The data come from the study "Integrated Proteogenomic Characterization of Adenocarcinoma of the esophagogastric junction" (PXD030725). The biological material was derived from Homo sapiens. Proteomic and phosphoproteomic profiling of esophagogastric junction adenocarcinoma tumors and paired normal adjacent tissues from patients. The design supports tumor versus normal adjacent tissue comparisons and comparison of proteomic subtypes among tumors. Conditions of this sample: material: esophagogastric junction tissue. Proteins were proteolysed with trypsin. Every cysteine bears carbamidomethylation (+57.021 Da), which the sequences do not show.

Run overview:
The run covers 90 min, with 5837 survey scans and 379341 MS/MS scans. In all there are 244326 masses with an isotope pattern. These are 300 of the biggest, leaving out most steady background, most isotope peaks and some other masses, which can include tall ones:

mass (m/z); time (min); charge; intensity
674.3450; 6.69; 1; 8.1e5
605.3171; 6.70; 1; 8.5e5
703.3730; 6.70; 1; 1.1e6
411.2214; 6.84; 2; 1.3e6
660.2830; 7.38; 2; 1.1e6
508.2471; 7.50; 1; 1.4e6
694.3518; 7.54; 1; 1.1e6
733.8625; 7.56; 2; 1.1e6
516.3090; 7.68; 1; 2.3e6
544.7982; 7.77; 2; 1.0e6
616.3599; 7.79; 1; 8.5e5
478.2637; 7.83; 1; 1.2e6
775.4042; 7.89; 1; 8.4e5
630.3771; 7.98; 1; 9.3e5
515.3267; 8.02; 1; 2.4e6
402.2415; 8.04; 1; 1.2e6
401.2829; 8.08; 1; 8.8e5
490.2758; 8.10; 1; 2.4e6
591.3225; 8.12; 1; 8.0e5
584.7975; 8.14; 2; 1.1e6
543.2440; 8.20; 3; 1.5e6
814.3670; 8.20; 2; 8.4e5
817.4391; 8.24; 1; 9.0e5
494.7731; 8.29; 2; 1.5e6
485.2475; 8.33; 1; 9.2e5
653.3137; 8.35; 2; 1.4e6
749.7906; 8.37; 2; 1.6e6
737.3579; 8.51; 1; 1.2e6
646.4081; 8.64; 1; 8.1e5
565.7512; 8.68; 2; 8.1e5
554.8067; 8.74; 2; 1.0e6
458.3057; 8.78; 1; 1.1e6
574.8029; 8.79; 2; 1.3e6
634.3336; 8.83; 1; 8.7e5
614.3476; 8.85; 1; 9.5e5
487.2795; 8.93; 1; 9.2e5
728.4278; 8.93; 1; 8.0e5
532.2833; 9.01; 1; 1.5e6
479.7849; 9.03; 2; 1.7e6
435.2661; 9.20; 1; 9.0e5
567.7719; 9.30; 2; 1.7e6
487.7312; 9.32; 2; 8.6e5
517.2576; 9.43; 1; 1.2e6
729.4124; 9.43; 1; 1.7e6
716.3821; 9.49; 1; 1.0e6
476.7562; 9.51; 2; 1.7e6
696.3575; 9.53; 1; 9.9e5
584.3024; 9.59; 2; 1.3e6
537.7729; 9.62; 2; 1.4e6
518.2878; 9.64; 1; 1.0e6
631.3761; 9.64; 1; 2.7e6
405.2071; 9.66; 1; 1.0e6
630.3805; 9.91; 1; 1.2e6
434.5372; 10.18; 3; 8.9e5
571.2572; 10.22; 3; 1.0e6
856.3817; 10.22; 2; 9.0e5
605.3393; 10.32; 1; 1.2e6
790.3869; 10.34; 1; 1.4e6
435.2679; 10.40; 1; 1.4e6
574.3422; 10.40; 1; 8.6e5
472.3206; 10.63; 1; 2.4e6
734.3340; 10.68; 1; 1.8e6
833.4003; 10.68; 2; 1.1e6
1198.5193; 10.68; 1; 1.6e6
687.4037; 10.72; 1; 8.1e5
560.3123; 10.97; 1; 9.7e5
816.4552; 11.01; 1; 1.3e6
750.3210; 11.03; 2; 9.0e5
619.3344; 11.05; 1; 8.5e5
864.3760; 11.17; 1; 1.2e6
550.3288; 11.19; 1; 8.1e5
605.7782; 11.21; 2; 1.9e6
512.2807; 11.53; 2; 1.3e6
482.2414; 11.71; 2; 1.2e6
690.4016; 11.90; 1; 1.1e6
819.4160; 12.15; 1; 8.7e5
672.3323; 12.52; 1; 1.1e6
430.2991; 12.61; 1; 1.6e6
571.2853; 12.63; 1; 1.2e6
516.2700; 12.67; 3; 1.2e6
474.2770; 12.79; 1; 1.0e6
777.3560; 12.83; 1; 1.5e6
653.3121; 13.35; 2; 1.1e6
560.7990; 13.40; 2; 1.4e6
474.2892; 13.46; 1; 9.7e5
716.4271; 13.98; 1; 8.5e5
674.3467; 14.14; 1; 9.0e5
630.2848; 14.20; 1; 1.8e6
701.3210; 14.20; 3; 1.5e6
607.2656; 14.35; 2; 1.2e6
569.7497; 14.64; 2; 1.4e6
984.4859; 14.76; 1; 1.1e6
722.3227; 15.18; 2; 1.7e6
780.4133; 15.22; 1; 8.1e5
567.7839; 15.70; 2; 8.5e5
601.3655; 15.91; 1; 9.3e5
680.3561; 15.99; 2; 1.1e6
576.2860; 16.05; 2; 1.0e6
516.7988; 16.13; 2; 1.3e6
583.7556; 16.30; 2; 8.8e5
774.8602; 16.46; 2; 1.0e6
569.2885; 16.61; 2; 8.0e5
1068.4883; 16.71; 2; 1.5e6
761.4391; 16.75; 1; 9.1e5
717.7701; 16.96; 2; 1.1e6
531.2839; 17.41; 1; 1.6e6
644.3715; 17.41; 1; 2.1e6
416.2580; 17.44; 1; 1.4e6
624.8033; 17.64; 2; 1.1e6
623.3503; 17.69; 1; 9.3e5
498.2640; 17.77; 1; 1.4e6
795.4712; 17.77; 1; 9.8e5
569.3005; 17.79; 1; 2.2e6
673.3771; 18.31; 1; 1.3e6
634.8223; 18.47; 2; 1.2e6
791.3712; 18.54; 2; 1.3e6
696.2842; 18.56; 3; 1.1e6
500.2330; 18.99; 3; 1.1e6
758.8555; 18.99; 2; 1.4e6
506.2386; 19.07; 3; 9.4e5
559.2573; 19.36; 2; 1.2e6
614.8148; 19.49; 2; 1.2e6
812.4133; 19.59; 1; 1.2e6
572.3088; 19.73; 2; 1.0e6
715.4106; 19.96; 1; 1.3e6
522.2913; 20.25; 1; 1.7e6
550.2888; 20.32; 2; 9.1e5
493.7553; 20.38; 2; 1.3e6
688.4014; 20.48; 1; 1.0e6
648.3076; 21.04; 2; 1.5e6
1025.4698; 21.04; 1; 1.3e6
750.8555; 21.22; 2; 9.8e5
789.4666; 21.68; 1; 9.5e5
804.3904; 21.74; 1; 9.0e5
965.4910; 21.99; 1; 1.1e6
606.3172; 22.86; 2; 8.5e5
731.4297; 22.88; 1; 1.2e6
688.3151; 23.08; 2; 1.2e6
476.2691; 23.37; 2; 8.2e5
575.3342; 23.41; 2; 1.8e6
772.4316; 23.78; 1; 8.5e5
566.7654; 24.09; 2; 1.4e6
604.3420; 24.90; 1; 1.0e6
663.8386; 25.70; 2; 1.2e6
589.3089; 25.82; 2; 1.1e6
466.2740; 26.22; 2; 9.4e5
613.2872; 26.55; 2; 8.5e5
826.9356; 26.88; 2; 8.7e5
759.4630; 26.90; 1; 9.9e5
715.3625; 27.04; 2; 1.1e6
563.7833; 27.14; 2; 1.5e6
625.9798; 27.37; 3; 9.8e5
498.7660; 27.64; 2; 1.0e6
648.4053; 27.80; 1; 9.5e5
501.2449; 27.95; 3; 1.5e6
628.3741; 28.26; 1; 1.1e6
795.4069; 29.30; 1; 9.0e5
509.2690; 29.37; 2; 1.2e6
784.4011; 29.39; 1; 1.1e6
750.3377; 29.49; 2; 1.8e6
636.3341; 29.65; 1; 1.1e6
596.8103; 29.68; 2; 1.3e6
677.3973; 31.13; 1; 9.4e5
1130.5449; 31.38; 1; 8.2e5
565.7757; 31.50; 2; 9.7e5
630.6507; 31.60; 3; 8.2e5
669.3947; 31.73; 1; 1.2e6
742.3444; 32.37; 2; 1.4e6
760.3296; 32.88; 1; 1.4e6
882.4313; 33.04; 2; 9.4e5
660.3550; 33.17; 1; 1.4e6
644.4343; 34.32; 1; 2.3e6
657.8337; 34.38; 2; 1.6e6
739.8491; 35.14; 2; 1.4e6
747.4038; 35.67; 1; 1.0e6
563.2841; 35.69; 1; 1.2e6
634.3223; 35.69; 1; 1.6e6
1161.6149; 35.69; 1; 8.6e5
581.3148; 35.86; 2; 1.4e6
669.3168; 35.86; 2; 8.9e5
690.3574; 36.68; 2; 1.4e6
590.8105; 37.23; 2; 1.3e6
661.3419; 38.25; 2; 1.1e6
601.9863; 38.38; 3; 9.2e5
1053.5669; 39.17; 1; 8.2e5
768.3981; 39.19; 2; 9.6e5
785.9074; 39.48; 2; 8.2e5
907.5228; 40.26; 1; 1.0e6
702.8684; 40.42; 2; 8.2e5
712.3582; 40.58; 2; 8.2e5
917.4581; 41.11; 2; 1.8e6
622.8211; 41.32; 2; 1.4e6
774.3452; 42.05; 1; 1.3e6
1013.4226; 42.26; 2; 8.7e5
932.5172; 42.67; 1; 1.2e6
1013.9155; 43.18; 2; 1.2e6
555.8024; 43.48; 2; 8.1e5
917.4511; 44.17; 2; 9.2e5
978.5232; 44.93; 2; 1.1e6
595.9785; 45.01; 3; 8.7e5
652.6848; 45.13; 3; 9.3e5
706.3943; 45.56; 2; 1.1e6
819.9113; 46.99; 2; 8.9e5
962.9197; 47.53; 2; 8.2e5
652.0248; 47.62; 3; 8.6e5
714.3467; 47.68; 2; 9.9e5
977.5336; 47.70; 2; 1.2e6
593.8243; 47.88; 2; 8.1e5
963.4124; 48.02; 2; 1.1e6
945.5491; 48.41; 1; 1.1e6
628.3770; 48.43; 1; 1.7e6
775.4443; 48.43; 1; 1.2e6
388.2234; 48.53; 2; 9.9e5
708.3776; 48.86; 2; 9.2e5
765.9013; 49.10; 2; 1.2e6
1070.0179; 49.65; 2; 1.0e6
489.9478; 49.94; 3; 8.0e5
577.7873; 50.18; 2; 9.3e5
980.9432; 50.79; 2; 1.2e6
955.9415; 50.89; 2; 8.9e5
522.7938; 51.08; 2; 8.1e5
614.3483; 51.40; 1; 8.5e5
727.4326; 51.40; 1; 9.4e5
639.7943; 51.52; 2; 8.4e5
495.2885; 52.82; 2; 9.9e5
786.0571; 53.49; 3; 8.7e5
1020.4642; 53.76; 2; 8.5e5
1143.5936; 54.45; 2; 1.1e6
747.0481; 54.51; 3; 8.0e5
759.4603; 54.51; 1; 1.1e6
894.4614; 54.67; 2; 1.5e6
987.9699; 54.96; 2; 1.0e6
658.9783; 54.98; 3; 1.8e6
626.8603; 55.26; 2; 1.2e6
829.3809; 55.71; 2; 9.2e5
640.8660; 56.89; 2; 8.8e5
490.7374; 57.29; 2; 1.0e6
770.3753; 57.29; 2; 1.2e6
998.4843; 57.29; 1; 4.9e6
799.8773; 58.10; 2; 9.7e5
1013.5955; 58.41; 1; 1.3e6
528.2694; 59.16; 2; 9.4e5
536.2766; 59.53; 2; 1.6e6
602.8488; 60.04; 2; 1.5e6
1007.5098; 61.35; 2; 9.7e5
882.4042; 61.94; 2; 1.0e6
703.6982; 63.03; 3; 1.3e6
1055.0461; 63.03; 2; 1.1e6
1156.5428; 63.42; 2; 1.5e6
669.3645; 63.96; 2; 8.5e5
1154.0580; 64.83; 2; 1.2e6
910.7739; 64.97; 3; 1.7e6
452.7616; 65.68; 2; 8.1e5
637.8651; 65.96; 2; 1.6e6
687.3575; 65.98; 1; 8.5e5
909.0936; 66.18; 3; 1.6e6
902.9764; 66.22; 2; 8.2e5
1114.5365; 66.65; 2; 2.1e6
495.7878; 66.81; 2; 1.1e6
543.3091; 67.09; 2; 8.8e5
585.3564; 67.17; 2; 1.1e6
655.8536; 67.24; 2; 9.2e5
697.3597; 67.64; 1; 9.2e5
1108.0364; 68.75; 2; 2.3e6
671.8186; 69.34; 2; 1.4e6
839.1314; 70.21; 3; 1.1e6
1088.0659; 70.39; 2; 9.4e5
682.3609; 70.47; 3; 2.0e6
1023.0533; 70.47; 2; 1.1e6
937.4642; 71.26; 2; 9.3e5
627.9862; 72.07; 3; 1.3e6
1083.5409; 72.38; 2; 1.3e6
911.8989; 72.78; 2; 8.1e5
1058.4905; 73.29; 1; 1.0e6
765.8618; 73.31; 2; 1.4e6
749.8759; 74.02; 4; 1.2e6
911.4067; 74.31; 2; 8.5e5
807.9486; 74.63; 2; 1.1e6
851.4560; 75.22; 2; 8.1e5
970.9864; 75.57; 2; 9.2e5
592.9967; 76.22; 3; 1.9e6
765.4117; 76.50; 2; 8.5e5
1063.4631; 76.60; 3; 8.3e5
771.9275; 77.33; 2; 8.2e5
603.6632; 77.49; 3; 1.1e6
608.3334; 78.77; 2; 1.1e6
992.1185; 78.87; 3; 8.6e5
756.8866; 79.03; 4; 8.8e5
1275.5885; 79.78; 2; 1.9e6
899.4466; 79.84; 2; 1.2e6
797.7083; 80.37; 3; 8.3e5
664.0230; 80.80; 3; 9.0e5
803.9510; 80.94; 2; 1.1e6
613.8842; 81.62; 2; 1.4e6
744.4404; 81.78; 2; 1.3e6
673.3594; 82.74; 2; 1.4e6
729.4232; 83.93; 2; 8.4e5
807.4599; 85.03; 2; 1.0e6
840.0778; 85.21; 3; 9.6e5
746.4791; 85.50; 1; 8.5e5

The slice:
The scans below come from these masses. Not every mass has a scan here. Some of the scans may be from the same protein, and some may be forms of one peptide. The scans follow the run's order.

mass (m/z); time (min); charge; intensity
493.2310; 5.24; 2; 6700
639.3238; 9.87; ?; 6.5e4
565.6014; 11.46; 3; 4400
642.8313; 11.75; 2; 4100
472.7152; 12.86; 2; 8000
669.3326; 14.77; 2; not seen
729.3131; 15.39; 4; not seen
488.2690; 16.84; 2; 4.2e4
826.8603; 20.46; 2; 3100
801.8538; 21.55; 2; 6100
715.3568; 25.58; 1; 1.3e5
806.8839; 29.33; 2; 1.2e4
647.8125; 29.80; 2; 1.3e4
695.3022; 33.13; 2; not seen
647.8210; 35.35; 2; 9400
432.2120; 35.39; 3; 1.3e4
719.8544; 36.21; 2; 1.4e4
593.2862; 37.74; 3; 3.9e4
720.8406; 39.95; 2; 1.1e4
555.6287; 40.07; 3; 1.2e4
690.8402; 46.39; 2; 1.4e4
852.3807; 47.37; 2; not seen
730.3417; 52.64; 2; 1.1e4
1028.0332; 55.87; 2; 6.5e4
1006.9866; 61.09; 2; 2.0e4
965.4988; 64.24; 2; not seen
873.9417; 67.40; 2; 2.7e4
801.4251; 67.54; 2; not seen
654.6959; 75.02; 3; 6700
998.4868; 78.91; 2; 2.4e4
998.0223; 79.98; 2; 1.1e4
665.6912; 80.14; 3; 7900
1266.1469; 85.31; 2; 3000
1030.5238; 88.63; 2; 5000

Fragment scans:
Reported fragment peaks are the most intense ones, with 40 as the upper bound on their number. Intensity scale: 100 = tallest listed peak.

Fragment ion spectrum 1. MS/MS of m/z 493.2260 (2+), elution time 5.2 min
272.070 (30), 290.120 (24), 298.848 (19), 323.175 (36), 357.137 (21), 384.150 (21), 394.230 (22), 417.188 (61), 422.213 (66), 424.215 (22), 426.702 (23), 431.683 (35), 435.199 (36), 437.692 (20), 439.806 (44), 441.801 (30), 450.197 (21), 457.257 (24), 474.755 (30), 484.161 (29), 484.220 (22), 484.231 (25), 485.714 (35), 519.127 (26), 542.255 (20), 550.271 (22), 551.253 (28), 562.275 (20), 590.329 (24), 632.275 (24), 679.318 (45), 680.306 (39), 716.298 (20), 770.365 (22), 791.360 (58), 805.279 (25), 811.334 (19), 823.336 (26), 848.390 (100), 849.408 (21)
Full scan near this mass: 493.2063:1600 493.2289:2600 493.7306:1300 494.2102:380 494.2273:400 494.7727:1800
Peptide: HGGVAEQCK (0.99)
From: Dedicator of cytokinesis protein 10 (DOCK10, Q96BY6)
Assigned peaks:
* 435.20 = y3 +QCK
* 791.36 = y7
* 848.39 = y8 +G
* 422.21 = b5
* 551.25 = b6 +E
* 679.32 = b7 +Q
* 290.12 = y2-NH3
* 417.19 = y3-H2O
* 484.22 = parent-H2O(2+)

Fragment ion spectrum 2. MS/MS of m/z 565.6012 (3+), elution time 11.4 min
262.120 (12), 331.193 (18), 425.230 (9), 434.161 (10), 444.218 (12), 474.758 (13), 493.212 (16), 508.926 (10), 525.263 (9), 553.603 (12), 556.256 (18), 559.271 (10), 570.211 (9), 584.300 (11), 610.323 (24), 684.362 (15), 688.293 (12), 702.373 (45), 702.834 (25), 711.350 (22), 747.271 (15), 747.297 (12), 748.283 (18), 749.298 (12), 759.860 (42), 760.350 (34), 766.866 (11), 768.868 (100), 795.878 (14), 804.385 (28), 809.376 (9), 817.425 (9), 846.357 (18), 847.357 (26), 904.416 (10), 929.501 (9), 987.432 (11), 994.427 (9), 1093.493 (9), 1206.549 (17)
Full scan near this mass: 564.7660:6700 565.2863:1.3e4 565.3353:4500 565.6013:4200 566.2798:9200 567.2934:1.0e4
Peptide: SADSDRDVFNEKPSK (0.99)
From: Peptidylprolyl isomerase domain and WD repeat-containing protein 1 (PPWD1, Q96BP3)
Assigned peaks:
* 331.19 = y3 +PSK
* 702.37 = y6 +NEK
* 425.23 = y7(2+) +F
* 474.76 = y8(2+) +V
* 610.32 = y10(2+) +RD
* 711.35 = y12(2+) +SD
* 768.87 = y13(2+) +D
* 804.39 = y14(2+) +A
* 747.30 = b7
* 846.36 = b8 +V
* 684.36 = y6-H2O
* 702.83 = y12-NH3(2+)
* 759.86 = y13-H2O(2+)
* 760.35 = y13-NH3(2+)
* 795.88 = y14-NH3(2+)
* 262.12 = internal FN

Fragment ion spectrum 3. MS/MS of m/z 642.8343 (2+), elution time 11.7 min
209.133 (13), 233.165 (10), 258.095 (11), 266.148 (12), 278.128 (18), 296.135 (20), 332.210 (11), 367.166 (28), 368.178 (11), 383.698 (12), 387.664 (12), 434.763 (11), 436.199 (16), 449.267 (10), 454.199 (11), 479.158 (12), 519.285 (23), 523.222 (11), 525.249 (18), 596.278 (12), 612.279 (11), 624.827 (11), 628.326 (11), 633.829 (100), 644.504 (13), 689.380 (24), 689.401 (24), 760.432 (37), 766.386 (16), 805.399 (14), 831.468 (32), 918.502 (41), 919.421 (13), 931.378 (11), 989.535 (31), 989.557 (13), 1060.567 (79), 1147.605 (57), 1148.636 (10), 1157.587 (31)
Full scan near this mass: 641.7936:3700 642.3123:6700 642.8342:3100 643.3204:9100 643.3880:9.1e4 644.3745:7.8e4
Peptide: HSAASAAAVAVSSR (0.99)
From: Dedicator of cytokinesis protein 10 (DOCK10, Q96BY6)
Assigned peaks:
* 519.29 = y5
* 689.40 = y7 +AV
* 760.43 = y8 +A
* 831.47 = y9 +A
* 918.50 = y10 +S
* 989.54 = y11 +A
* 1060.57 = y12 +A
* 1147.61 = y13 +S
* 296.14 = b3 +HSA
* 367.17 = b4 +A
* 454.20 = b5 +S
* 525.25 = b6 +A
* 596.28 = b7 +A
* 766.39 = b9 +AV
* 383.70 = b9(2+)
* 278.13 = b3-H2O
* 436.20 = b5-H2O
* 633.83 = parent-H2O(2+)

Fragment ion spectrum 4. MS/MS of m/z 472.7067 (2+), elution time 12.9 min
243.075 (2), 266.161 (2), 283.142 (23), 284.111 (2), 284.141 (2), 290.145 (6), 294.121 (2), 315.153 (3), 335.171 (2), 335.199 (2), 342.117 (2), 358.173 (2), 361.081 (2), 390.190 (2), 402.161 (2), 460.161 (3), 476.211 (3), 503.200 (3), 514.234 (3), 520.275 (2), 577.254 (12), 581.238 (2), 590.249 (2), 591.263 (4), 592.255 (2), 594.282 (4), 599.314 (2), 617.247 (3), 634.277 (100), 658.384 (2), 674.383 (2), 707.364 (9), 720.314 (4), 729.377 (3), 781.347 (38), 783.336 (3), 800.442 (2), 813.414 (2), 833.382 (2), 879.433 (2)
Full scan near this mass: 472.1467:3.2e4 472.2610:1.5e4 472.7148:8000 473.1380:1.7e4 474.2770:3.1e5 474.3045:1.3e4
Peptide: YFGGTEDR (0.99)
From: Fascin (FSCN1, Q16658)
Assigned peaks:
* 290.15 = y2 +DR
* 577.25 = y5 +GTE
* 634.28 = y6 +G
* 781.35 = y7 +F
* 402.16 = y3-NH3
* 503.20 = y4-NH3
* 617.25 = y6-NH3
* 283.14 = a2

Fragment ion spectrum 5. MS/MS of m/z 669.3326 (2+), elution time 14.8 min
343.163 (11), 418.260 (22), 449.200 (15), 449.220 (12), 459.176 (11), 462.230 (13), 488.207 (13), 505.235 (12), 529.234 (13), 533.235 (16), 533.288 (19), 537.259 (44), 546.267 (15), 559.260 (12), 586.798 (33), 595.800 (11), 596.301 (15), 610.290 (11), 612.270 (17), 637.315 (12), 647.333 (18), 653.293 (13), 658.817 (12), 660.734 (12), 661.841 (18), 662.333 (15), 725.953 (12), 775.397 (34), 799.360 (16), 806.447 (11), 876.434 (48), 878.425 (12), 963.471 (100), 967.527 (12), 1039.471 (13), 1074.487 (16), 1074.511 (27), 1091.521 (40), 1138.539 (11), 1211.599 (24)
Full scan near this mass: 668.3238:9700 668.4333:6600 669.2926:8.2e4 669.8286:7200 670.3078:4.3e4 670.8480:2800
Peptide: FVQSTQNN[Deamidated]GTLK (0.98)
From: Dedicator of cytokinesis protein 10 (DOCK10, Q96BY6)
Assigned peaks:
* 418.26 = y4
* 533.29 = y5 +N[Deamidated]
* 647.33 = y6 +N
* 775.40 = y7 +Q
* 876.43 = y8 +T
* 963.47 = y9 +S
* 1091.52 = y10 +Q
* 546.27 = y10(2+)
* 595.80 = y11(2+) +V
* 462.23 = b4
* 1074.51 = y10-NH3
* 537.26 = y10-H2O(2+)
* 586.80 = y11-H2O(2+)
* 596.30 = y11(2+) iso1

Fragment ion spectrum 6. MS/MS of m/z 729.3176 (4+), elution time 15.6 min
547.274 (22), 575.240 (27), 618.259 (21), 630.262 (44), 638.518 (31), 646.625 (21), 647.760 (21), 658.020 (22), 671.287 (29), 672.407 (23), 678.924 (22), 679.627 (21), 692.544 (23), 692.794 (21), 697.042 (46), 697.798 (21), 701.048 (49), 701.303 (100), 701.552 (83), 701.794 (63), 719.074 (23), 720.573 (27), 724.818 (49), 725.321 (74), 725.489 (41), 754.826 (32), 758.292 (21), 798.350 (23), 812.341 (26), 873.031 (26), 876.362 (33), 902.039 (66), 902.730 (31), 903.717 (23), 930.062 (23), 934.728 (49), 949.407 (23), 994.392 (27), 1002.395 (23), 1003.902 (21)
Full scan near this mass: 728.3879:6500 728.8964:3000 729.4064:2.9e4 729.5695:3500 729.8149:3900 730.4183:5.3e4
Peptide: LPSHSFEIDHEDADKDEDTTSHSSSK (0.90)
From: Dedicator of cytokinesis protein 10 (DOCK10, Q96BY6)
Assigned peaks:
* 949.41 = y9
* 876.36 = y16(2+)
* 630.26 = y17(3+) +H
* 1002.40 = y18(2+) +D
* 798.35 = y21(3+) +FEI
* 873.03 = y23(3+) +HS
* 902.04 = y24(3+) +S
* 701.05 = y25(4+) +P
* 724.82 = parent-H2O(4+)
* 701.30 = y25(4+) iso1
* 701.55 = y25(4+) iso2

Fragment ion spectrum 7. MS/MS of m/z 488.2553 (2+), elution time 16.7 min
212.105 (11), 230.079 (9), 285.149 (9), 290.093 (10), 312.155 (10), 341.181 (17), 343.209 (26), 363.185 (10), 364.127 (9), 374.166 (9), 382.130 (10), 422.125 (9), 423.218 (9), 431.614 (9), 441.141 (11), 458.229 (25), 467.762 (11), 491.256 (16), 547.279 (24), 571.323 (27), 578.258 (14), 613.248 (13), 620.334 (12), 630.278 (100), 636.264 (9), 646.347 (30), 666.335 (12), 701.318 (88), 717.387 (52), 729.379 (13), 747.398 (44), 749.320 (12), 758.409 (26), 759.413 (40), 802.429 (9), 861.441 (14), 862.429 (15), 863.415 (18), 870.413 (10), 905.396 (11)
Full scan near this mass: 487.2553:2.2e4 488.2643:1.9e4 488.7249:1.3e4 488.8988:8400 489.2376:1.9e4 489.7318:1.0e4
Peptide: IDTVGTDVR (0.90)
From: Myocilin (MYOC, Q99972)
Assigned peaks:
* 547.28 = y5
* 646.35 = y6 +V
* 747.40 = y7 +T
* 862.43 = y8 +D
* 729.38 = y7-H2O
* 312.16 = b3-H2O

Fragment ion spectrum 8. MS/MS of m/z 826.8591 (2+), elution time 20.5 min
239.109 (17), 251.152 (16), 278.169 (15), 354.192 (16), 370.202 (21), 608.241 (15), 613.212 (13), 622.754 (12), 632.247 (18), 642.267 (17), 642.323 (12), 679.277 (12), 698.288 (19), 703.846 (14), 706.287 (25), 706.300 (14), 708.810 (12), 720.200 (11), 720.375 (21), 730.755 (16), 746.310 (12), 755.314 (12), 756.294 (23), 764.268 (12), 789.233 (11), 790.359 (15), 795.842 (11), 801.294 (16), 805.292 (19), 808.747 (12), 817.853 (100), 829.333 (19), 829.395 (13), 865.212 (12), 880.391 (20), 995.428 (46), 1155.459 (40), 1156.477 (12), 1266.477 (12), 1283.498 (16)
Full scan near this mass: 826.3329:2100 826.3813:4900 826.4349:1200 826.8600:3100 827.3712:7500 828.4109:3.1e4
Peptide: QLQQCDCQNSLMK (0.99)
From: Dedicator of cytokinesis protein 10 (DOCK10, Q96BY6)
Assigned peaks:
* 720.38 = y6
* 880.39 = y7 +C
* 995.43 = y8 +D
* 1155.46 = y9 +C
* 1283.50 = y10 +Q
* 642.27 = y10(2+)
* 706.29 = y11(2+) +Q
* 370.20 = b3 +QLQ
* 1266.48 = y10-NH3
* 755.31 = b6-H2O
* 756.29 = b6-NH3
* 817.85 = parent-H2O(2+)

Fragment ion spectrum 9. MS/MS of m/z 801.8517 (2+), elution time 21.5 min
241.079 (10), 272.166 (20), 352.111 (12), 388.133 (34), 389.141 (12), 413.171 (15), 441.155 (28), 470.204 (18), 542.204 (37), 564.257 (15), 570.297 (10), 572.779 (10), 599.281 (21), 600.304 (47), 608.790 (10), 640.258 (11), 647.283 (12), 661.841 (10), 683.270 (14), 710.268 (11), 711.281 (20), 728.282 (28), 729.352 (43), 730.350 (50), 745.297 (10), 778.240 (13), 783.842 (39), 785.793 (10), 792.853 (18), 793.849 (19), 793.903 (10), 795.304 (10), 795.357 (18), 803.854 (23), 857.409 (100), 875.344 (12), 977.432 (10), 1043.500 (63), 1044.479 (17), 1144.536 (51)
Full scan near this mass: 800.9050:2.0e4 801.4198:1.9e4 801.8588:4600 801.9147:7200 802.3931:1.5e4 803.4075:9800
Peptide: EEEATWQEQEAPR (0.99)
From: [F-actin]-monooxygenase MICAL2 (MICAL2, O94851)
Assigned peaks:
* 272.17 = y2 +PR
* 600.30 = y5 +QEA
* 729.35 = y6 +E
* 857.41 = y7 +Q
* 1043.50 = y8 +W
* 1144.54 = y9 +T
* 572.78 = y9(2+)
* 388.13 = b3 +EEE
* 564.26 = y9-NH3(2+)
* 599.28 = y10-H2O(2+)
* 241.08 = b2-H2O
* 441.16 = b4-H2O
* 542.20 = b5-H2O
* 728.28 = b6-H2O
* 792.85 = parent-H2O(2+)

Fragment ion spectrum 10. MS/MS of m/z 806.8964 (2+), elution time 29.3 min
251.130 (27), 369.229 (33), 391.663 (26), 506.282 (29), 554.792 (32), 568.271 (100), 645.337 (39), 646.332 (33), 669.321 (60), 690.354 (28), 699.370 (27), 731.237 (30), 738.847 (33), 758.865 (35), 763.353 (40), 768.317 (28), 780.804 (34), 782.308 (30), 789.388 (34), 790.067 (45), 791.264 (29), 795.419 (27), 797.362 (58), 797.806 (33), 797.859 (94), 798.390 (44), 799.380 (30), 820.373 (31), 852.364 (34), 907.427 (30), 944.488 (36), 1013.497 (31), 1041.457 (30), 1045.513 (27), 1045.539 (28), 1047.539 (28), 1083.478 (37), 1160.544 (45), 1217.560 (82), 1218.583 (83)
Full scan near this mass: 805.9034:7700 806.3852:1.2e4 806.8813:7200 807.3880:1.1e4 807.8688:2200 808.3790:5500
Peptide: PAAGVGDTGIEDANAVR (0.90)
From: Sialic acid-binding Ig-like lectin 9 (SIGLEC9, Q9Y336)
Assigned peaks:
* 645.34 = y6
* 944.49 = y9 +GIE
* 1045.54 = y10 +T
* 1160.54 = y11 +D
* 1217.56 = y12 +G
* 568.27 = b7
* 669.32 = b8 +T
* 1083.48 = b12
* 798.39 = parent-NH3(2+)

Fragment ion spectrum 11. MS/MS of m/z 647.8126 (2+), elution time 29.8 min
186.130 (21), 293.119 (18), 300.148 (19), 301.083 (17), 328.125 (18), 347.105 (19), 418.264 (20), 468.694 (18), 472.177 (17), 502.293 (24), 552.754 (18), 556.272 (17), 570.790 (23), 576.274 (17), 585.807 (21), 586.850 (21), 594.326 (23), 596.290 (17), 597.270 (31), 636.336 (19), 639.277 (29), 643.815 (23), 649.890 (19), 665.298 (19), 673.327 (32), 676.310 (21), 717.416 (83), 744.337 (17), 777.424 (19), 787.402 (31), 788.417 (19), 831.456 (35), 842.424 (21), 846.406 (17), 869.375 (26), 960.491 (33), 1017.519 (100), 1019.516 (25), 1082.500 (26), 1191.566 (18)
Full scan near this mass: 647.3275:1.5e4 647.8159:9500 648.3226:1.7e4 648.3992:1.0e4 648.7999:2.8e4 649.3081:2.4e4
Peptide: NYGENADLSLAK (0.90)
From: [F-actin]-monooxygenase MICAL2 (MICAL2, O94851)
Assigned peaks:
* 418.26 = y4
* 717.42 = y7 +ADL
* 831.46 = y8 +N
* 960.49 = y9 +E
* 1017.52 = y10 +G

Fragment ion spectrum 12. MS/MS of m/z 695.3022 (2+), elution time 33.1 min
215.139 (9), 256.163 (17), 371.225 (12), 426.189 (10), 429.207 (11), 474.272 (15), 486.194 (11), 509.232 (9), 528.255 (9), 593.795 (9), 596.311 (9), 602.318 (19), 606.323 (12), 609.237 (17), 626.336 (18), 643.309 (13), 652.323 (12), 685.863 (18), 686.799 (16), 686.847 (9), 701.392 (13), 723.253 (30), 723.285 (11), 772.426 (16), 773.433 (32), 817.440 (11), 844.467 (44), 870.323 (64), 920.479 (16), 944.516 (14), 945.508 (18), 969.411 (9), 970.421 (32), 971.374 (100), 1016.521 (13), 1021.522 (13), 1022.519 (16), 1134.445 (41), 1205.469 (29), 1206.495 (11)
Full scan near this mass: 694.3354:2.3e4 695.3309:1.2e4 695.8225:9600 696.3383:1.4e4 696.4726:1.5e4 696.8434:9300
Peptide: LAAYTFDCDEGK (0.90)
From: [F-actin]-monooxygenase MICAL2 (MICAL2, O94851)
Assigned peaks:
* 723.25 = y6
* 870.32 = y7 +F
* 971.37 = y8 +T
* 486.19 = y8(2+)
* 1134.45 = y9 +Y
* 1205.47 = y10 +A
* 256.16 = b3 +LAA
* 686.80 = parent-NH3(2+)

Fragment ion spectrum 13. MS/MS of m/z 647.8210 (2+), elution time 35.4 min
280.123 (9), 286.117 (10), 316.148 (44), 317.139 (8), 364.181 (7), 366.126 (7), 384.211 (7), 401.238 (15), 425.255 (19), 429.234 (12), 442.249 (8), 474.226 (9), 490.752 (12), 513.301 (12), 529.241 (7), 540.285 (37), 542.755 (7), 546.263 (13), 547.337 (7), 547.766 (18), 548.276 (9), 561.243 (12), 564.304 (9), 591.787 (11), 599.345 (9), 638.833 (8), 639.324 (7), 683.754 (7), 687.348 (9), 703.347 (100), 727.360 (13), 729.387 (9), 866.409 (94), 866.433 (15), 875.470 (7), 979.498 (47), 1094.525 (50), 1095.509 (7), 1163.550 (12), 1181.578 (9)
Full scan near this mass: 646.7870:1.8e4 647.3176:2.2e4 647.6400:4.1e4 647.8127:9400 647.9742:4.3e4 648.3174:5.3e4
Peptide: LSDLYYDIHR (0.99)
From: Dedicator of cytokinesis protein 10 (DOCK10, Q96BY6)
Assigned peaks:
* 425.26 = y3 +IHR
* 540.29 = y4 +D
* 703.35 = y5 +Y
* 866.41 = y6 +Y
* 979.50 = y7 +L
* 1094.53 = y8 +D
* 547.77 = y8(2+)
* 1181.58 = y9 +S
* 316.15 = b3 +LSD
* 429.23 = b4 +L
* 1163.55 = y9-H2O
* 401.24 = a4
* 529.24 = internal YDIH

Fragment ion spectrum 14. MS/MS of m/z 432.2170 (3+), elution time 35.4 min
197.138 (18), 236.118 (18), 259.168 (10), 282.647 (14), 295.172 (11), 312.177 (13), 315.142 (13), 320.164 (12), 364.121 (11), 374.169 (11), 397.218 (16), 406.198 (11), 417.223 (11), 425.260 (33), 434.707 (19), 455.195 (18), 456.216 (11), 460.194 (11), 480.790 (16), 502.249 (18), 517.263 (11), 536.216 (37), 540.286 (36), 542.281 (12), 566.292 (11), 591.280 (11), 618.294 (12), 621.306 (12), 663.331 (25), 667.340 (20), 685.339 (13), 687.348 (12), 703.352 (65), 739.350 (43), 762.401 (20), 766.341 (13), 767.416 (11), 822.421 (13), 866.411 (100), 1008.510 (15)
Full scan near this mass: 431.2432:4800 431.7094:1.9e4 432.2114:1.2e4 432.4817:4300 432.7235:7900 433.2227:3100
The same neutral mass as scan 13, in a different charge state and at about the same time. The peaks in common include scan 13's y3, y4, y5 and y6.
Peptide: LSDLYYDIHR (0.99)
From: Dedicator of cytokinesis protein 10 (DOCK10, Q96BY6)
Assigned peaks:
* 312.18 = y2 +HR
* 425.26 = y3 +I
* 540.29 = y4 +D
* 703.35 = y5 +Y
* 866.41 = y6 +Y
* 591.28 = y9(2+) +SDL
* 685.34 = y5-H2O

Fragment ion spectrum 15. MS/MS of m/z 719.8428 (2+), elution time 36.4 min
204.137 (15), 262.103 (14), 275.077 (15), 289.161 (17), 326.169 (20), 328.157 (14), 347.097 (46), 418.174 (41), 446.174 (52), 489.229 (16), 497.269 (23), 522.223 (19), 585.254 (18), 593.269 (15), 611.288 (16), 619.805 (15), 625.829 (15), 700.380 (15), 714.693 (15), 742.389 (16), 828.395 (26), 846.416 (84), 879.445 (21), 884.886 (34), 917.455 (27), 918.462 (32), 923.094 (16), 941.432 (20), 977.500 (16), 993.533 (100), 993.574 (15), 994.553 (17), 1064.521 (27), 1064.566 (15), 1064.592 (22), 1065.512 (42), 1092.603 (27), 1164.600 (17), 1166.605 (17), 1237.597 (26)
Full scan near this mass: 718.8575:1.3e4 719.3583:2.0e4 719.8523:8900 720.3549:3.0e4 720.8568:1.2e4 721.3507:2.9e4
Peptide: ACDVPIEEGPVPR (0.60)
From: Glyoxalase domain-containing protein 5 (GLOD5, A6NK44), if the peptide is right
Assigned peaks:
* 993.53 = y9
* 497.27 = y9(2+)
* 1092.60 = y10 +V
* 347.10 = b3 +ACD
* 446.17 = b4 +V
* 879.45 = y8-NH3
* 418.17 = a4

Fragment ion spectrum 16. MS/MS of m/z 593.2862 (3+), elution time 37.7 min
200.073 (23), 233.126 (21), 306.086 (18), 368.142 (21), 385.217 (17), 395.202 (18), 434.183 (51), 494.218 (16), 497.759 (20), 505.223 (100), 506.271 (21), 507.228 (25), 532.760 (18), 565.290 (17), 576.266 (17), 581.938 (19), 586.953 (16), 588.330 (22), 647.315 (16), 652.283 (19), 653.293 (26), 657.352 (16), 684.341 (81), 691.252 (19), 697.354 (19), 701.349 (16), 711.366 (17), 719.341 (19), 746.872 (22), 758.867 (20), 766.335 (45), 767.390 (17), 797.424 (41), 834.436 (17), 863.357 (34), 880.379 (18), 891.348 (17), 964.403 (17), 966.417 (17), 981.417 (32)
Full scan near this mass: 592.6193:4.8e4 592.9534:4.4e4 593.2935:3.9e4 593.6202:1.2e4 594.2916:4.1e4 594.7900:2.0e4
Peptide: FQHSLAITNNFAN[Deamidated]GDK (0.90)
From: Dedicator of cytokinesis protein 10 (DOCK10, Q96BY6)
Assigned peaks:
* 434.18 = y4
* 505.22 = y5 +A
* 652.28 = y6 +F
* 766.34 = y7 +N
* 880.38 = y8 +N
* 981.42 = y9 +T
* 684.34 = b6
* 797.42 = b7 +I
* 758.87 = b14(2+)
* 863.36 = y8-NH3
* 964.40 = y9-NH3
* 497.76 = b9-H2O(2+)

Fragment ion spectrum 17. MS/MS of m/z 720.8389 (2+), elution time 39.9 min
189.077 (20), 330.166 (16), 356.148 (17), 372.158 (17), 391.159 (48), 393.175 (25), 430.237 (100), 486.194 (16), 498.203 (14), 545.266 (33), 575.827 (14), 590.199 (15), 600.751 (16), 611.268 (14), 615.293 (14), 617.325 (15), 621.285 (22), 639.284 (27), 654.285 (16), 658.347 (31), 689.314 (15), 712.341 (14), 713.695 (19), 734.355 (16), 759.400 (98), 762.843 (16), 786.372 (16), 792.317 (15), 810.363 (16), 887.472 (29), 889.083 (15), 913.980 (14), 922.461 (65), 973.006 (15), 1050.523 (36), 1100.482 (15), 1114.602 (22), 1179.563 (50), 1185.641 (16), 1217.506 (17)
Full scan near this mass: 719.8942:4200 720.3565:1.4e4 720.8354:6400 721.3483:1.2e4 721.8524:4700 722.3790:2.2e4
Peptide: NFEQYTLDPGTR (0.99)
From: [F-actin]-monooxygenase MICAL2 (MICAL2, O94851)
Assigned peaks:
* 430.24 = y4
* 545.27 = y5 +D
* 658.35 = y6 +L
* 759.40 = y7 +T
* 922.46 = y8 +Y
* 1050.52 = y9 +Q
* 1179.56 = y10 +E
* 391.16 = b3 +NFE
* 330.17 = internal TLD
* 393.18 = internal QYT

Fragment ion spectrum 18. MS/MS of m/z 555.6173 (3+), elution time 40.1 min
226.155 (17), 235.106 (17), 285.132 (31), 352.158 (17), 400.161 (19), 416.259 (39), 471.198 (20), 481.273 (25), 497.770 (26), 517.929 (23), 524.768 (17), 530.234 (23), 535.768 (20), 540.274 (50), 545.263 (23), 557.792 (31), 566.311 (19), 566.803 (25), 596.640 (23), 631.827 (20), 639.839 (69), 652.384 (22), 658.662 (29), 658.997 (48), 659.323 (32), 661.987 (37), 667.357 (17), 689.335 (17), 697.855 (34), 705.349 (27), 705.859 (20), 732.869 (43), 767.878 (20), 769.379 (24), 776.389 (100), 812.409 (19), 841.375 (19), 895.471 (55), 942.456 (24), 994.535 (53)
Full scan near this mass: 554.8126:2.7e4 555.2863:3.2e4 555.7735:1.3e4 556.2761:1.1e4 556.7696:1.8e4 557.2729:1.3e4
Peptide: ISADFHVDLNHAAVR (0.99)
From: Dedicator of cytokinesis protein 10 (DOCK10, Q96BY6)
Assigned peaks:
* 416.26 = y4
* 667.36 = y6 +NH
* 895.47 = y8 +DL
* 994.54 = y9 +V
* 497.77 = y9(2+)
* 566.31 = y10(2+) +H
* 639.84 = y11(2+) +F
* 732.87 = y13(2+) +AD
* 776.39 = y14(2+) +S
* 517.93 = y14(3+)
* 557.79 = y10-NH3(2+)
* 767.88 = y14-NH3(2+)
* 352.16 = internal HVD
* 400.16 = internal DFH
* 471.20 = internal ADFH

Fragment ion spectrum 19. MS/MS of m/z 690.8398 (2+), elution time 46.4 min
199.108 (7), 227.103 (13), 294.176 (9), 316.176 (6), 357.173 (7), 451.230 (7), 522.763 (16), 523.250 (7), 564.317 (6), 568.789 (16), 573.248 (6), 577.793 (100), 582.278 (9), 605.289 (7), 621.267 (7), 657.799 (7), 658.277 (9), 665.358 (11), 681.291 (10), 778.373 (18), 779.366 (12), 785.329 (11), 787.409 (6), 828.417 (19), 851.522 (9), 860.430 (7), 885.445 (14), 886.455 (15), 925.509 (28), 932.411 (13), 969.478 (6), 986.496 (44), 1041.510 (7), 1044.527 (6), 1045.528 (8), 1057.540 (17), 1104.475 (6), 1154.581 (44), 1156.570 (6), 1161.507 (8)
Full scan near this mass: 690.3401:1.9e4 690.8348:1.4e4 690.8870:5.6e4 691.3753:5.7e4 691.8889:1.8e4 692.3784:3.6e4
Peptide: PEPATGYTLEFR (0.99)
From: Fascin (FSCN1, Q16658)
Assigned peaks:
* 451.23 = y3 +EFR
* 564.32 = y4 +L
* 665.36 = y5 +T
* 828.42 = y6 +Y
* 885.45 = y7 +G
* 986.50 = y8 +T
* 1057.54 = y9 +A
* 1154.58 = y10 +P
* 577.79 = y10(2+)
* 227.10 = b2 +PE
* 969.48 = y8-NH3
* 568.79 = y10-H2O(2+)
* 1041.51 = b10-H2O
* 199.11 = a2
* 886.46 = y7 iso1

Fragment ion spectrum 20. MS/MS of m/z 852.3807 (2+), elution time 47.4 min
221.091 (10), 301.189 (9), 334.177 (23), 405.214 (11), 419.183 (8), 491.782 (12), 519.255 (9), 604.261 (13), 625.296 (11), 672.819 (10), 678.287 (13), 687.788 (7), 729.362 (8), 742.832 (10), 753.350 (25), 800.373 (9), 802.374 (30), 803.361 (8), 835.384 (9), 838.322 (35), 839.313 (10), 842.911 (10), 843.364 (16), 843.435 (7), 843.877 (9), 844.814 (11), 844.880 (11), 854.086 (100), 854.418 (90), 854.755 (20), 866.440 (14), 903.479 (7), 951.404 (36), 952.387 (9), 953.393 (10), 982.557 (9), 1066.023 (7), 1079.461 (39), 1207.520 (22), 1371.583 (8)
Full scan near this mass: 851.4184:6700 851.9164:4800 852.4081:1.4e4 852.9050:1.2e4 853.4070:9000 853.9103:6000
Peptide: GYLYQQLCCVDER (0.99)
From: Isoform 6 of Plectin (PLEC, Q15149-6)
Assigned peaks:
* 419.18 = y3 +DER
* 678.29 = y5 +CV
* 838.32 = y6 +C
* 951.40 = y7 +L
* 1079.46 = y8 +Q
* 1207.52 = y9 +Q
* 604.26 = y9(2+)
* 221.09 = b2 +GY
* 334.18 = b3 +L
* 625.30 = b5 +YQ
* 753.35 = b6 +Q
* 866.44 = b7 +L
* 843.36 = parent-H2O(2+)
* 843.88 = parent-NH3(2+)
* 405.21 = internal LYQ

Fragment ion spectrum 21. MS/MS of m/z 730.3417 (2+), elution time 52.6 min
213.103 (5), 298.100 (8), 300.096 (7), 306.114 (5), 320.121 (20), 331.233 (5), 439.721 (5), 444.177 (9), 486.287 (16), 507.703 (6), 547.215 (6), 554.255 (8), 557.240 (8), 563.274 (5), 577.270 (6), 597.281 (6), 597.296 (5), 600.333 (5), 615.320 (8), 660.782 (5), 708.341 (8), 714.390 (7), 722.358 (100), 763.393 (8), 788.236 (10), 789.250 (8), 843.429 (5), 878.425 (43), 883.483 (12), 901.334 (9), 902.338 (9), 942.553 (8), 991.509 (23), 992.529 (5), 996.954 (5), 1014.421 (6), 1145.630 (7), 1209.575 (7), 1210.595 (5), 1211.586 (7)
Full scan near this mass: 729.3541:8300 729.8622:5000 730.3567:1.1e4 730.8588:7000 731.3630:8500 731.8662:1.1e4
Peptide: YSSMIDYNPLEK (0.99)
From: Myocilin (MYOC, Q99972)
Assigned peaks:
* 486.29 = y4
* 600.33 = y5 +N
* 763.39 = y6 +Y
* 878.43 = y7 +D
* 439.72 = y7(2+)
* 991.51 = y8 +I
* 1209.58 = y10 +SM
* 320.12 = b3-H2O

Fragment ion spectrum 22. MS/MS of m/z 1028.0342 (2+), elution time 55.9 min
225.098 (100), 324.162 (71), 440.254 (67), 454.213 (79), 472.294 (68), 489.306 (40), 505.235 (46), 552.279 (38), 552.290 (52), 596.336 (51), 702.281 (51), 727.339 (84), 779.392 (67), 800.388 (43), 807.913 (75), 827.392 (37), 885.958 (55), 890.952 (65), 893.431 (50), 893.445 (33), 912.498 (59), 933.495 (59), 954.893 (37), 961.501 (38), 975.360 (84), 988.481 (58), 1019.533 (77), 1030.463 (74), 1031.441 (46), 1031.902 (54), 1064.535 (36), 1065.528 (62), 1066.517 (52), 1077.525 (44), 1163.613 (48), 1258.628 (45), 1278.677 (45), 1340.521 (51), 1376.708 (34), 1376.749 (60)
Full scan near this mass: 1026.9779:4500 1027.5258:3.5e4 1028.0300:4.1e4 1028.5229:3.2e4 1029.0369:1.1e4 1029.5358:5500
Peptide: HSVEVQVNVMSENILTGAK (0.90)
From: Cytosolic acyl coenzyme A thioester hydrolase (ACOT7, O00154)
Assigned peaks:
* 489.31 = y5
* 225.10 = b2 +HS
* 324.16 = b3 +V
* 552.28 = b5 +EV
* 779.39 = b7 +QV
* 893.45 = b8 +N
* 727.34 = b13(2+)
* 890.95 = b16(2+) +ILT
* 1258.63 = y12-H2O
* 1019.53 = parent-NH3(2+)

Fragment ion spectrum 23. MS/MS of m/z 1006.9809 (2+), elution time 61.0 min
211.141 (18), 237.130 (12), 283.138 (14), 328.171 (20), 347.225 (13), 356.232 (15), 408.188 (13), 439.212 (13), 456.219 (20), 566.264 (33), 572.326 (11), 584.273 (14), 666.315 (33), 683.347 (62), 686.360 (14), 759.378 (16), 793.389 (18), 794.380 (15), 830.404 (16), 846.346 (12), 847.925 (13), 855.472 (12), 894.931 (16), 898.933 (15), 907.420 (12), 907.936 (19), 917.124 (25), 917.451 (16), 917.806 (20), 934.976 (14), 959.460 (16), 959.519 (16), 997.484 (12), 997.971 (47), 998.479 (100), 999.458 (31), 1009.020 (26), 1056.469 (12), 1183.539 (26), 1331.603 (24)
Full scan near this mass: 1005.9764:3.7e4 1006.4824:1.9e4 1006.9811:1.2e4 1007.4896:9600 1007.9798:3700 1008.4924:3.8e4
Peptide: QAQAGQVFENFVQASTCK (0.99)
From: [F-actin]-monooxygenase MICAL2 (MICAL2, O94851)
Assigned peaks:
* 408.19 = y3 +TCK
* 566.26 = y5 +AS
* 793.39 = y7 +VQ
* 1183.54 = y10 +ENF
* 907.42 = y16(2+)
* 456.22 = b5
* 584.27 = b6 +Q
* 683.35 = b7 +V
* 830.40 = b8 +F
* 959.46 = b9 +E
* 898.93 = y16-NH3(2+)
* 666.32 = b7-NH3
* 1056.47 = b10-NH3
* 997.97 = parent-H2O(2+)
* 998.48 = parent-NH3(2+)

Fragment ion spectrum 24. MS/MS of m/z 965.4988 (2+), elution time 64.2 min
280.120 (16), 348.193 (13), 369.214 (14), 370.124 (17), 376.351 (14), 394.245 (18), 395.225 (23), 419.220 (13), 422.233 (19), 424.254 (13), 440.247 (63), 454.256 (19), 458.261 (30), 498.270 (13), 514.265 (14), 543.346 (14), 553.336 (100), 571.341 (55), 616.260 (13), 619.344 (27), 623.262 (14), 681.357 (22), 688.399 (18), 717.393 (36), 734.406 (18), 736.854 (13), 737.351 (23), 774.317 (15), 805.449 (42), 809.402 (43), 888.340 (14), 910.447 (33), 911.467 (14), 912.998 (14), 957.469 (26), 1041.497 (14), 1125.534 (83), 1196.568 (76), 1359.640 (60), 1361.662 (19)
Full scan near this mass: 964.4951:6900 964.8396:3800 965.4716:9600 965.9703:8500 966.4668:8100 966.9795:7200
Peptide: SVLSAIYASQTEQEYLK (0.90)
From: Protein SAAL1 (SAAL1, Q96ER3)
Assigned peaks:
* 809.40 = y6
* 910.45 = y7 +T
* 1125.53 = y9 +SQ
* 1196.57 = y10 +A
* 1359.64 = y11 +Y
* 736.85 = y12(2+) +I
* 458.26 = b5
* 571.34 = b6 +I
* 734.41 = b7 +Y
* 805.45 = b8 +A
* 369.21 = b4-H2O
* 440.25 = b5-H2O
* 553.34 = b6-H2O
* 1361.66 = b13-NH3
* 543.35 = a6
* 348.19 = internal AIY

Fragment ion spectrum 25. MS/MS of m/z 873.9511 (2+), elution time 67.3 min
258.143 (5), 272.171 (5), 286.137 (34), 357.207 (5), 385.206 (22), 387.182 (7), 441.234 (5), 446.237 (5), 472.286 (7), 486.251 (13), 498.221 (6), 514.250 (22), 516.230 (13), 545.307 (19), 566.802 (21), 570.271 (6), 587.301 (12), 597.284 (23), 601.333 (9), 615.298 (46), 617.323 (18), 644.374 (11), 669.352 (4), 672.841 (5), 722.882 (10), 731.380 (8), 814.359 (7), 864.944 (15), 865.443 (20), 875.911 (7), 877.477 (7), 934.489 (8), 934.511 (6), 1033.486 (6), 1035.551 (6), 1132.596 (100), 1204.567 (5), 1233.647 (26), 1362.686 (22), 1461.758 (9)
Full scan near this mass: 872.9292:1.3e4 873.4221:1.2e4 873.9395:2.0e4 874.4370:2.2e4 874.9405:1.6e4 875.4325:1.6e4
Peptide: DGLVETPTGYIESLPR (0.99)
From: Nucleosome assembly protein 1-like 1 (NAP1L1, P55209)
Assigned peaks:
* 272.17 = y2 +PR
* 472.29 = y4 +SL
* 601.33 = y5 +E
* 877.48 = y7 +YI
* 934.49 = y8 +G
* 1035.55 = y9 +T
* 1132.60 = y10 +P
* 566.80 = y10(2+)
* 1233.65 = y11 +T
* 617.32 = y11(2+)
* 1362.69 = y12 +E
* 1461.76 = y13 +V
* 731.38 = y13(2+)
* 286.14 = b3 +DGL
* 385.21 = b4 +V
* 514.25 = b5 +E
* 615.30 = b6 +T
* 1033.49 = b10
* 672.84 = y12-H2O(2+)
* 597.28 = b6-H2O
* 258.14 = a3
* 486.25 = a5
* 587.30 = a6
* 864.94 = parent-H2O(2+)
* 865.44 = parent-NH3(2+)

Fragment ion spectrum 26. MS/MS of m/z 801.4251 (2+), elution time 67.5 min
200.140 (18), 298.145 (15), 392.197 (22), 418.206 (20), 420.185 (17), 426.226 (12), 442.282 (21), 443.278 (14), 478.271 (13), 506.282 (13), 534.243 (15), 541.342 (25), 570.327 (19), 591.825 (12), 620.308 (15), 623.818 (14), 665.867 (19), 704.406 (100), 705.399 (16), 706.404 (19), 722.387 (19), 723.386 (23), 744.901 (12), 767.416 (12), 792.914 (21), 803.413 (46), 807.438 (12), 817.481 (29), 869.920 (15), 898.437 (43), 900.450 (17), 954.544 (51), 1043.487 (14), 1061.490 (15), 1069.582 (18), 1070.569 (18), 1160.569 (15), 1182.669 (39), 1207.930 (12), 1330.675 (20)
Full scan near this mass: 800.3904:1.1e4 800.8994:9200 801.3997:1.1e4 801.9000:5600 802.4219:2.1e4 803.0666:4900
Peptide: SANFLDHLYVGIPR (0.99)
From: T-cell immunomodulatory protein (ITFG1, Q8TB96)
Assigned peaks:
* 442.28 = y4
* 541.34 = y5 +V
* 704.41 = y6 +Y
* 817.48 = y7 +L
* 954.54 = y8 +H
* 1069.58 = y9 +D
* 1182.67 = y10 +L
* 591.83 = y10(2+)
* 722.39 = y12(2+) +NF
* 420.19 = b4
* 898.44 = b8
* 1061.49 = b9 +Y
* 1160.57 = b10 +V
* 1330.68 = b12 +GI
* 1043.49 = b9-H2O
* 792.91 = parent-NH3(2+)

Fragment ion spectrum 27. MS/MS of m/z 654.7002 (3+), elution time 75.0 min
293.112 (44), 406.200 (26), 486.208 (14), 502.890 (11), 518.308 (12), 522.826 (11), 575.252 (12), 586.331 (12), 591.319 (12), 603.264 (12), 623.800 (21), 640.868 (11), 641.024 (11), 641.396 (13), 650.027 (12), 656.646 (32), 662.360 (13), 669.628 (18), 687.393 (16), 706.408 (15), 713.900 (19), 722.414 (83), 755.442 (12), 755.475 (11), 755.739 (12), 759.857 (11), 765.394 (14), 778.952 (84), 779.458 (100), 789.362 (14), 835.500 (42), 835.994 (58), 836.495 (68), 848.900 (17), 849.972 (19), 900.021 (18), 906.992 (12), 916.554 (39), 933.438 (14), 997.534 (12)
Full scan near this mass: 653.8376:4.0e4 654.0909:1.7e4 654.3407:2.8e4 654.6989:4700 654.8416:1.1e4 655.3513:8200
Peptide: YELIADVNKPIIAVFEK (0.90)
From: Dedicator of cytokinesis protein 10 (DOCK10, Q96BY6)
Assigned peaks:
* 706.41 = y6
* 916.55 = y8 +PI
* 522.83 = y9(2+) +K
* 722.41 = y13(2+)
* 778.95 = y14(2+) +I
* 835.50 = y15(2+) +L
* 900.02 = y16(2+) +E
* 293.11 = b2 +YE
* 406.20 = b3 +L
* 713.90 = y13-NH3(2+)
* 779.46 = y14(2+) iso1
* 835.99 = y15(2+) iso1
* 836.50 = y15(2+) iso2

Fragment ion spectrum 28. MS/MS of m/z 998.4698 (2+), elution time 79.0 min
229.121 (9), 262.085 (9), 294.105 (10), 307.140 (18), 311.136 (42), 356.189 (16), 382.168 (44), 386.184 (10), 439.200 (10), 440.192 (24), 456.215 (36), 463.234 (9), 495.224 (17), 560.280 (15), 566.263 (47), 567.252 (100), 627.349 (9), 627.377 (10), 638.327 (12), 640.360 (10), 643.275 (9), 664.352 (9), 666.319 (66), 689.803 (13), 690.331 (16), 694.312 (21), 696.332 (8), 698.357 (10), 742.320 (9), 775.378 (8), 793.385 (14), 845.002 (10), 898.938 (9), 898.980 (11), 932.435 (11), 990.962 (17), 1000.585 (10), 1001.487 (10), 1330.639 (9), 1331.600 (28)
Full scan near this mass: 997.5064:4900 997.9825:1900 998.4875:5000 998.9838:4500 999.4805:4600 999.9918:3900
Compared with scan 23, the neutral mass is about 17.02 Da lighter. The peaks in common include that scan's y5 and y7. Shifted by that mass: scan 23's b5 to 439.20, b6 to 567.25, b7 to 666.32.
Peptide: [Gln->pyro-Glu]-QAQAGQVFENFVQASTCK (0.99)
From: [F-actin]-monooxygenase MICAL2 (MICAL2, O94851)
Assigned peaks:
* 307.14 = y2 +CK
* 495.22 = y4 +ST
* 566.26 = y5 +A
* 694.31 = y6 +Q
* 793.39 = y7 +V
* 311.14 = b3 +[Gln->pyro-Glu]-QAQ
* 382.17 = b4 +A
* 439.20 = b5 +G
* 567.25 = b6 +Q
* 666.32 = b7 +V
* 775.38 = y7-H2O
* 294.11 = b3-NH3
* 638.33 = a7
* 262.09 = internal TC

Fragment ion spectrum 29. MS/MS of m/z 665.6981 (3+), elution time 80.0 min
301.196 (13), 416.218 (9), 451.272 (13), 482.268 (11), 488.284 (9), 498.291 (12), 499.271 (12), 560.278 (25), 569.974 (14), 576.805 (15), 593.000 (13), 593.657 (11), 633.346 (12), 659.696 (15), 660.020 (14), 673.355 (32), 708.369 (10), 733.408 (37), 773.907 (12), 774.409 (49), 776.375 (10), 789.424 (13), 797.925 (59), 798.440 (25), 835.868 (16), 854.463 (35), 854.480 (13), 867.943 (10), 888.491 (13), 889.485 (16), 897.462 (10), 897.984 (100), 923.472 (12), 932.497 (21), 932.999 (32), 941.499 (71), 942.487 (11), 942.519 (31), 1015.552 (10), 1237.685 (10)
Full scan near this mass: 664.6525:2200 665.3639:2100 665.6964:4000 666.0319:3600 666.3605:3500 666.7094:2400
Peptide: LSSLESLLHQLTLDQAAR (0.99)
From: Myocilin (MYOC, Q99972)
Assigned peaks:
* 560.28 = y5
* 673.36 = y6 +L
* 774.41 = y7 +T
* 1015.55 = y9 +QL
* 576.81 = y10(2+) +H
* 633.35 = y11(2+) +L
* 733.41 = y13(2+) +SL
* 797.93 = y14(2+) +E
* 854.48 = y15(2+) +L
* 897.98 = y16(2+) +S
* 941.50 = y17(2+) +S
* 499.27 = y9-H2O(2+)
* 789.42 = y14-NH3(2+)
* 889.49 = y16-NH3(2+)
* 932.50 = y17-H2O(2+)
* 933.00 = y17-NH3(2+)
* 659.70 = parent-H2O(3+)
* 660.02 = parent-NH3(3+)

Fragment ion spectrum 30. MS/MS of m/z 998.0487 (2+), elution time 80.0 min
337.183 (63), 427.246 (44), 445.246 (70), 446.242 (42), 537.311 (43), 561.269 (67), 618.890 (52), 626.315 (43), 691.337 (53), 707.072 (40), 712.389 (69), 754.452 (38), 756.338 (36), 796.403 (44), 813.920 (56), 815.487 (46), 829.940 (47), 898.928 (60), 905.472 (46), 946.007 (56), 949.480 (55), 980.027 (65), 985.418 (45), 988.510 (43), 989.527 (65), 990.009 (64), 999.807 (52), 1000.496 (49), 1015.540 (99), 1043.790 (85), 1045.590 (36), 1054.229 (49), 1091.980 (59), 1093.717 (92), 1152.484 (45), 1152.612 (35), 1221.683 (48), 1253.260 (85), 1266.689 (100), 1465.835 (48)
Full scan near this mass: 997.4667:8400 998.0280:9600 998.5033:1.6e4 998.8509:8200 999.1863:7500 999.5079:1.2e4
Peptide: LSSLESLLHQLTLDQAAR (0.70)
From: Myocilin (MYOC, Q99972), if the peptide is right
Assigned peaks:
* 445.25 = y4
* 1015.54 = y9
* 1152.61 = y10 +H
* 1465.84 = y13 +SLL
* 1221.68 = b11
* 712.39 = b7-H2O
* 989.53 = parent-NH3(2+)

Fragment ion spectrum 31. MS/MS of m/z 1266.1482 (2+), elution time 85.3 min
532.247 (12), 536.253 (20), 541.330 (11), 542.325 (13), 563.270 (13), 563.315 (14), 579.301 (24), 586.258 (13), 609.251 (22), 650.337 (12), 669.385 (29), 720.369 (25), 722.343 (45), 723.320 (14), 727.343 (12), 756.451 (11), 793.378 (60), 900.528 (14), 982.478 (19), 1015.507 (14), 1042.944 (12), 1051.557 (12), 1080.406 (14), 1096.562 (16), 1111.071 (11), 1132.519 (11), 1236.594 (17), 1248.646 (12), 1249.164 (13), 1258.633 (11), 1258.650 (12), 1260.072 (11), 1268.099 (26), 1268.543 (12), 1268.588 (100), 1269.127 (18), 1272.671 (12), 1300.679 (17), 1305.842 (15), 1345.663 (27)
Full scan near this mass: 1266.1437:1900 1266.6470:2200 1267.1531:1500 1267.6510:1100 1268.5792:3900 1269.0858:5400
Peptide: IQVISQSSTELNPIEVAIDEMSK (0.90)
From: Dedicator of cytokinesis protein 10 (DOCK10, Q96BY6)
Assigned peaks:
* 609.25 = y5
* 722.34 = y6 +I
* 793.38 = y7 +A
* 1345.66 = y12
* 541.33 = b5
* 669.39 = b6 +Q
* 1300.68 = b12
* 1272.67 = a12

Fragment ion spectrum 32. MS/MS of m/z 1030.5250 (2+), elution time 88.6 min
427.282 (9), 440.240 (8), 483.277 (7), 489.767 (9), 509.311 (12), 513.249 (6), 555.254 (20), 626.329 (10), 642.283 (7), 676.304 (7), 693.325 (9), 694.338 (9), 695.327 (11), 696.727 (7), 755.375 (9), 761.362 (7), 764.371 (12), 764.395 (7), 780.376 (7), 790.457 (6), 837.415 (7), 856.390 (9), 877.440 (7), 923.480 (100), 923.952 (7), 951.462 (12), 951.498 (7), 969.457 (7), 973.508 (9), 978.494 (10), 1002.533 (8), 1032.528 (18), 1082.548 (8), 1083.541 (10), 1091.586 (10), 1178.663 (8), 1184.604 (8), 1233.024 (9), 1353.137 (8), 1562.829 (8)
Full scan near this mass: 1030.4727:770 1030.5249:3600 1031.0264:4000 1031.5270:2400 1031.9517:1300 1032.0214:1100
Peptide: DVPWGVDSLITLAFQDQR (0.99)
From: Fascin (FSCN1, Q16658)
Assigned peaks:
* 693.33 = y5
* 764.37 = y6 +A
* 877.44 = y7 +L
* 978.49 = y8 +T
* 1091.59 = y9 +I
* 1562.83 = y14
* 923.48 = y16(2+) +PW
* 555.25 = b5
* 856.39 = b8 +VDS
* 969.46 = b9 +L
* 1082.55 = b10 +I
* 676.30 = y5-NH3
* 951.46 = b9-H2O
* 642.28 = internal PWGVDS

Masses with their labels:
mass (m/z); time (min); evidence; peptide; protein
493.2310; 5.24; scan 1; HGGVAEQCK; DOCK10
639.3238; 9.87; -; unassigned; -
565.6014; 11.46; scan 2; SADSDRDVFNEKPSK; PPWD1
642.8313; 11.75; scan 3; HSAASAAAVAVSSR; DOCK10
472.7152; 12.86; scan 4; YFGGTEDR; FSCN1
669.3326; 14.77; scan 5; FVQSTQNN[Deamidated]GTLK; DOCK10
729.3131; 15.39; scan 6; LPSHSFEIDHEDADKDEDTTSHSSSK; DOCK10
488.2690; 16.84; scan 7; IDTVGTDVR; MYOC
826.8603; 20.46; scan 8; QLQQCDCQNSLMK; DOCK10
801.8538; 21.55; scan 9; EEEATWQEQEAPR; MICAL2
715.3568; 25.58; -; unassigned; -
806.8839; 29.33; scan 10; PAAGVGDTGIEDANAVR; SIGLEC9
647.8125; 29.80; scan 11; NYGENADLSLAK; MICAL2
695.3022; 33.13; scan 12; LAAYTFDCDEGK; MICAL2
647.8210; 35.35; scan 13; LSDLYYDIHR; DOCK10
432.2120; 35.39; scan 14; LSDLYYDIHR; DOCK10
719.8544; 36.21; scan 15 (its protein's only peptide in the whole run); ACDVPIEEGPVPR (uncertain); GLOD5, if the peptide is right (rests on one peptide)
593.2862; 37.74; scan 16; FQHSLAITNNFAN[Deamidated]GDK; DOCK10
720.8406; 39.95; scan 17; NFEQYTLDPGTR; MICAL2
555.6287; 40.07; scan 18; ISADFHVDLNHAAVR; DOCK10
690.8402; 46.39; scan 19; PEPATGYTLEFR; FSCN1
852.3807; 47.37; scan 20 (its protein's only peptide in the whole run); GYLYQQLCCVDER; PLEC (rests on one peptide)
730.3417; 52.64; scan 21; YSSMIDYNPLEK; MYOC
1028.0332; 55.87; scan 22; HSVEVQVNVMSENILTGAK; ACOT7
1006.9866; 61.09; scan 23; QAQAGQVFENFVQASTCK; MICAL2
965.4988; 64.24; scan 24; SVLSAIYASQTEQEYLK; SAAL1
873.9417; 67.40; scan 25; DGLVETPTGYIESLPR; NAP1L1
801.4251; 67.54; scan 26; SANFLDHLYVGIPR; ITFG1
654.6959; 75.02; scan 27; YELIADVNKPIIAVFEK; DOCK10
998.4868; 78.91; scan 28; [Gln->pyro-Glu]-QAQAGQVFENFVQASTCK; MICAL2
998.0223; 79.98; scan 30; LSSLESLLHQLTLDQAAR (uncertain); MYOC, if the peptide is right
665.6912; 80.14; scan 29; LSSLESLLHQLTLDQAAR; MYOC
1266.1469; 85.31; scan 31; IQVISQSSTELNPIEVAIDEMSK; DOCK10
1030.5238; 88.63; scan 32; DVPWGVDSLITLAFQDQR; FSCN1

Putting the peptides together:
- Scans 1, 3, 5, 6, 8, 13, 14, 16, 18, 27 and 31: 10 peptides of Dedicator of cytokinesis protein 10 (DOCK10, Q96BY6). These scans cover residues 24-37, 147-172, 438-452, 1397-1408, 1504-1516, 1628-1643, 1826-1842, 1849-1858, 1990-1998 and 2016-2038 of its 2186 residues.
- Scans 4, 19 and 32: 3 peptides of Fascin (FSCN1, Q16658). These scans cover residues 111-118, 168-185 and 206-217 of its 493 residues.
- Scans 7, 21 and 29: 3 peptides of Myocilin (MYOC, Q99972). These scans cover residues 92-109, 288-296 and 473-484 of its 504 residues. Scan 30 may belong here too.
- Scans 9, 11, 12, 17, 23 and 28: 5 peptides of [F-actin]-monooxygenase MICAL2 (MICAL2, O94851). These scans cover residues 9-26, 459-470, 635-646, 1038-1049 and 1077-1089 of its 1957 residues.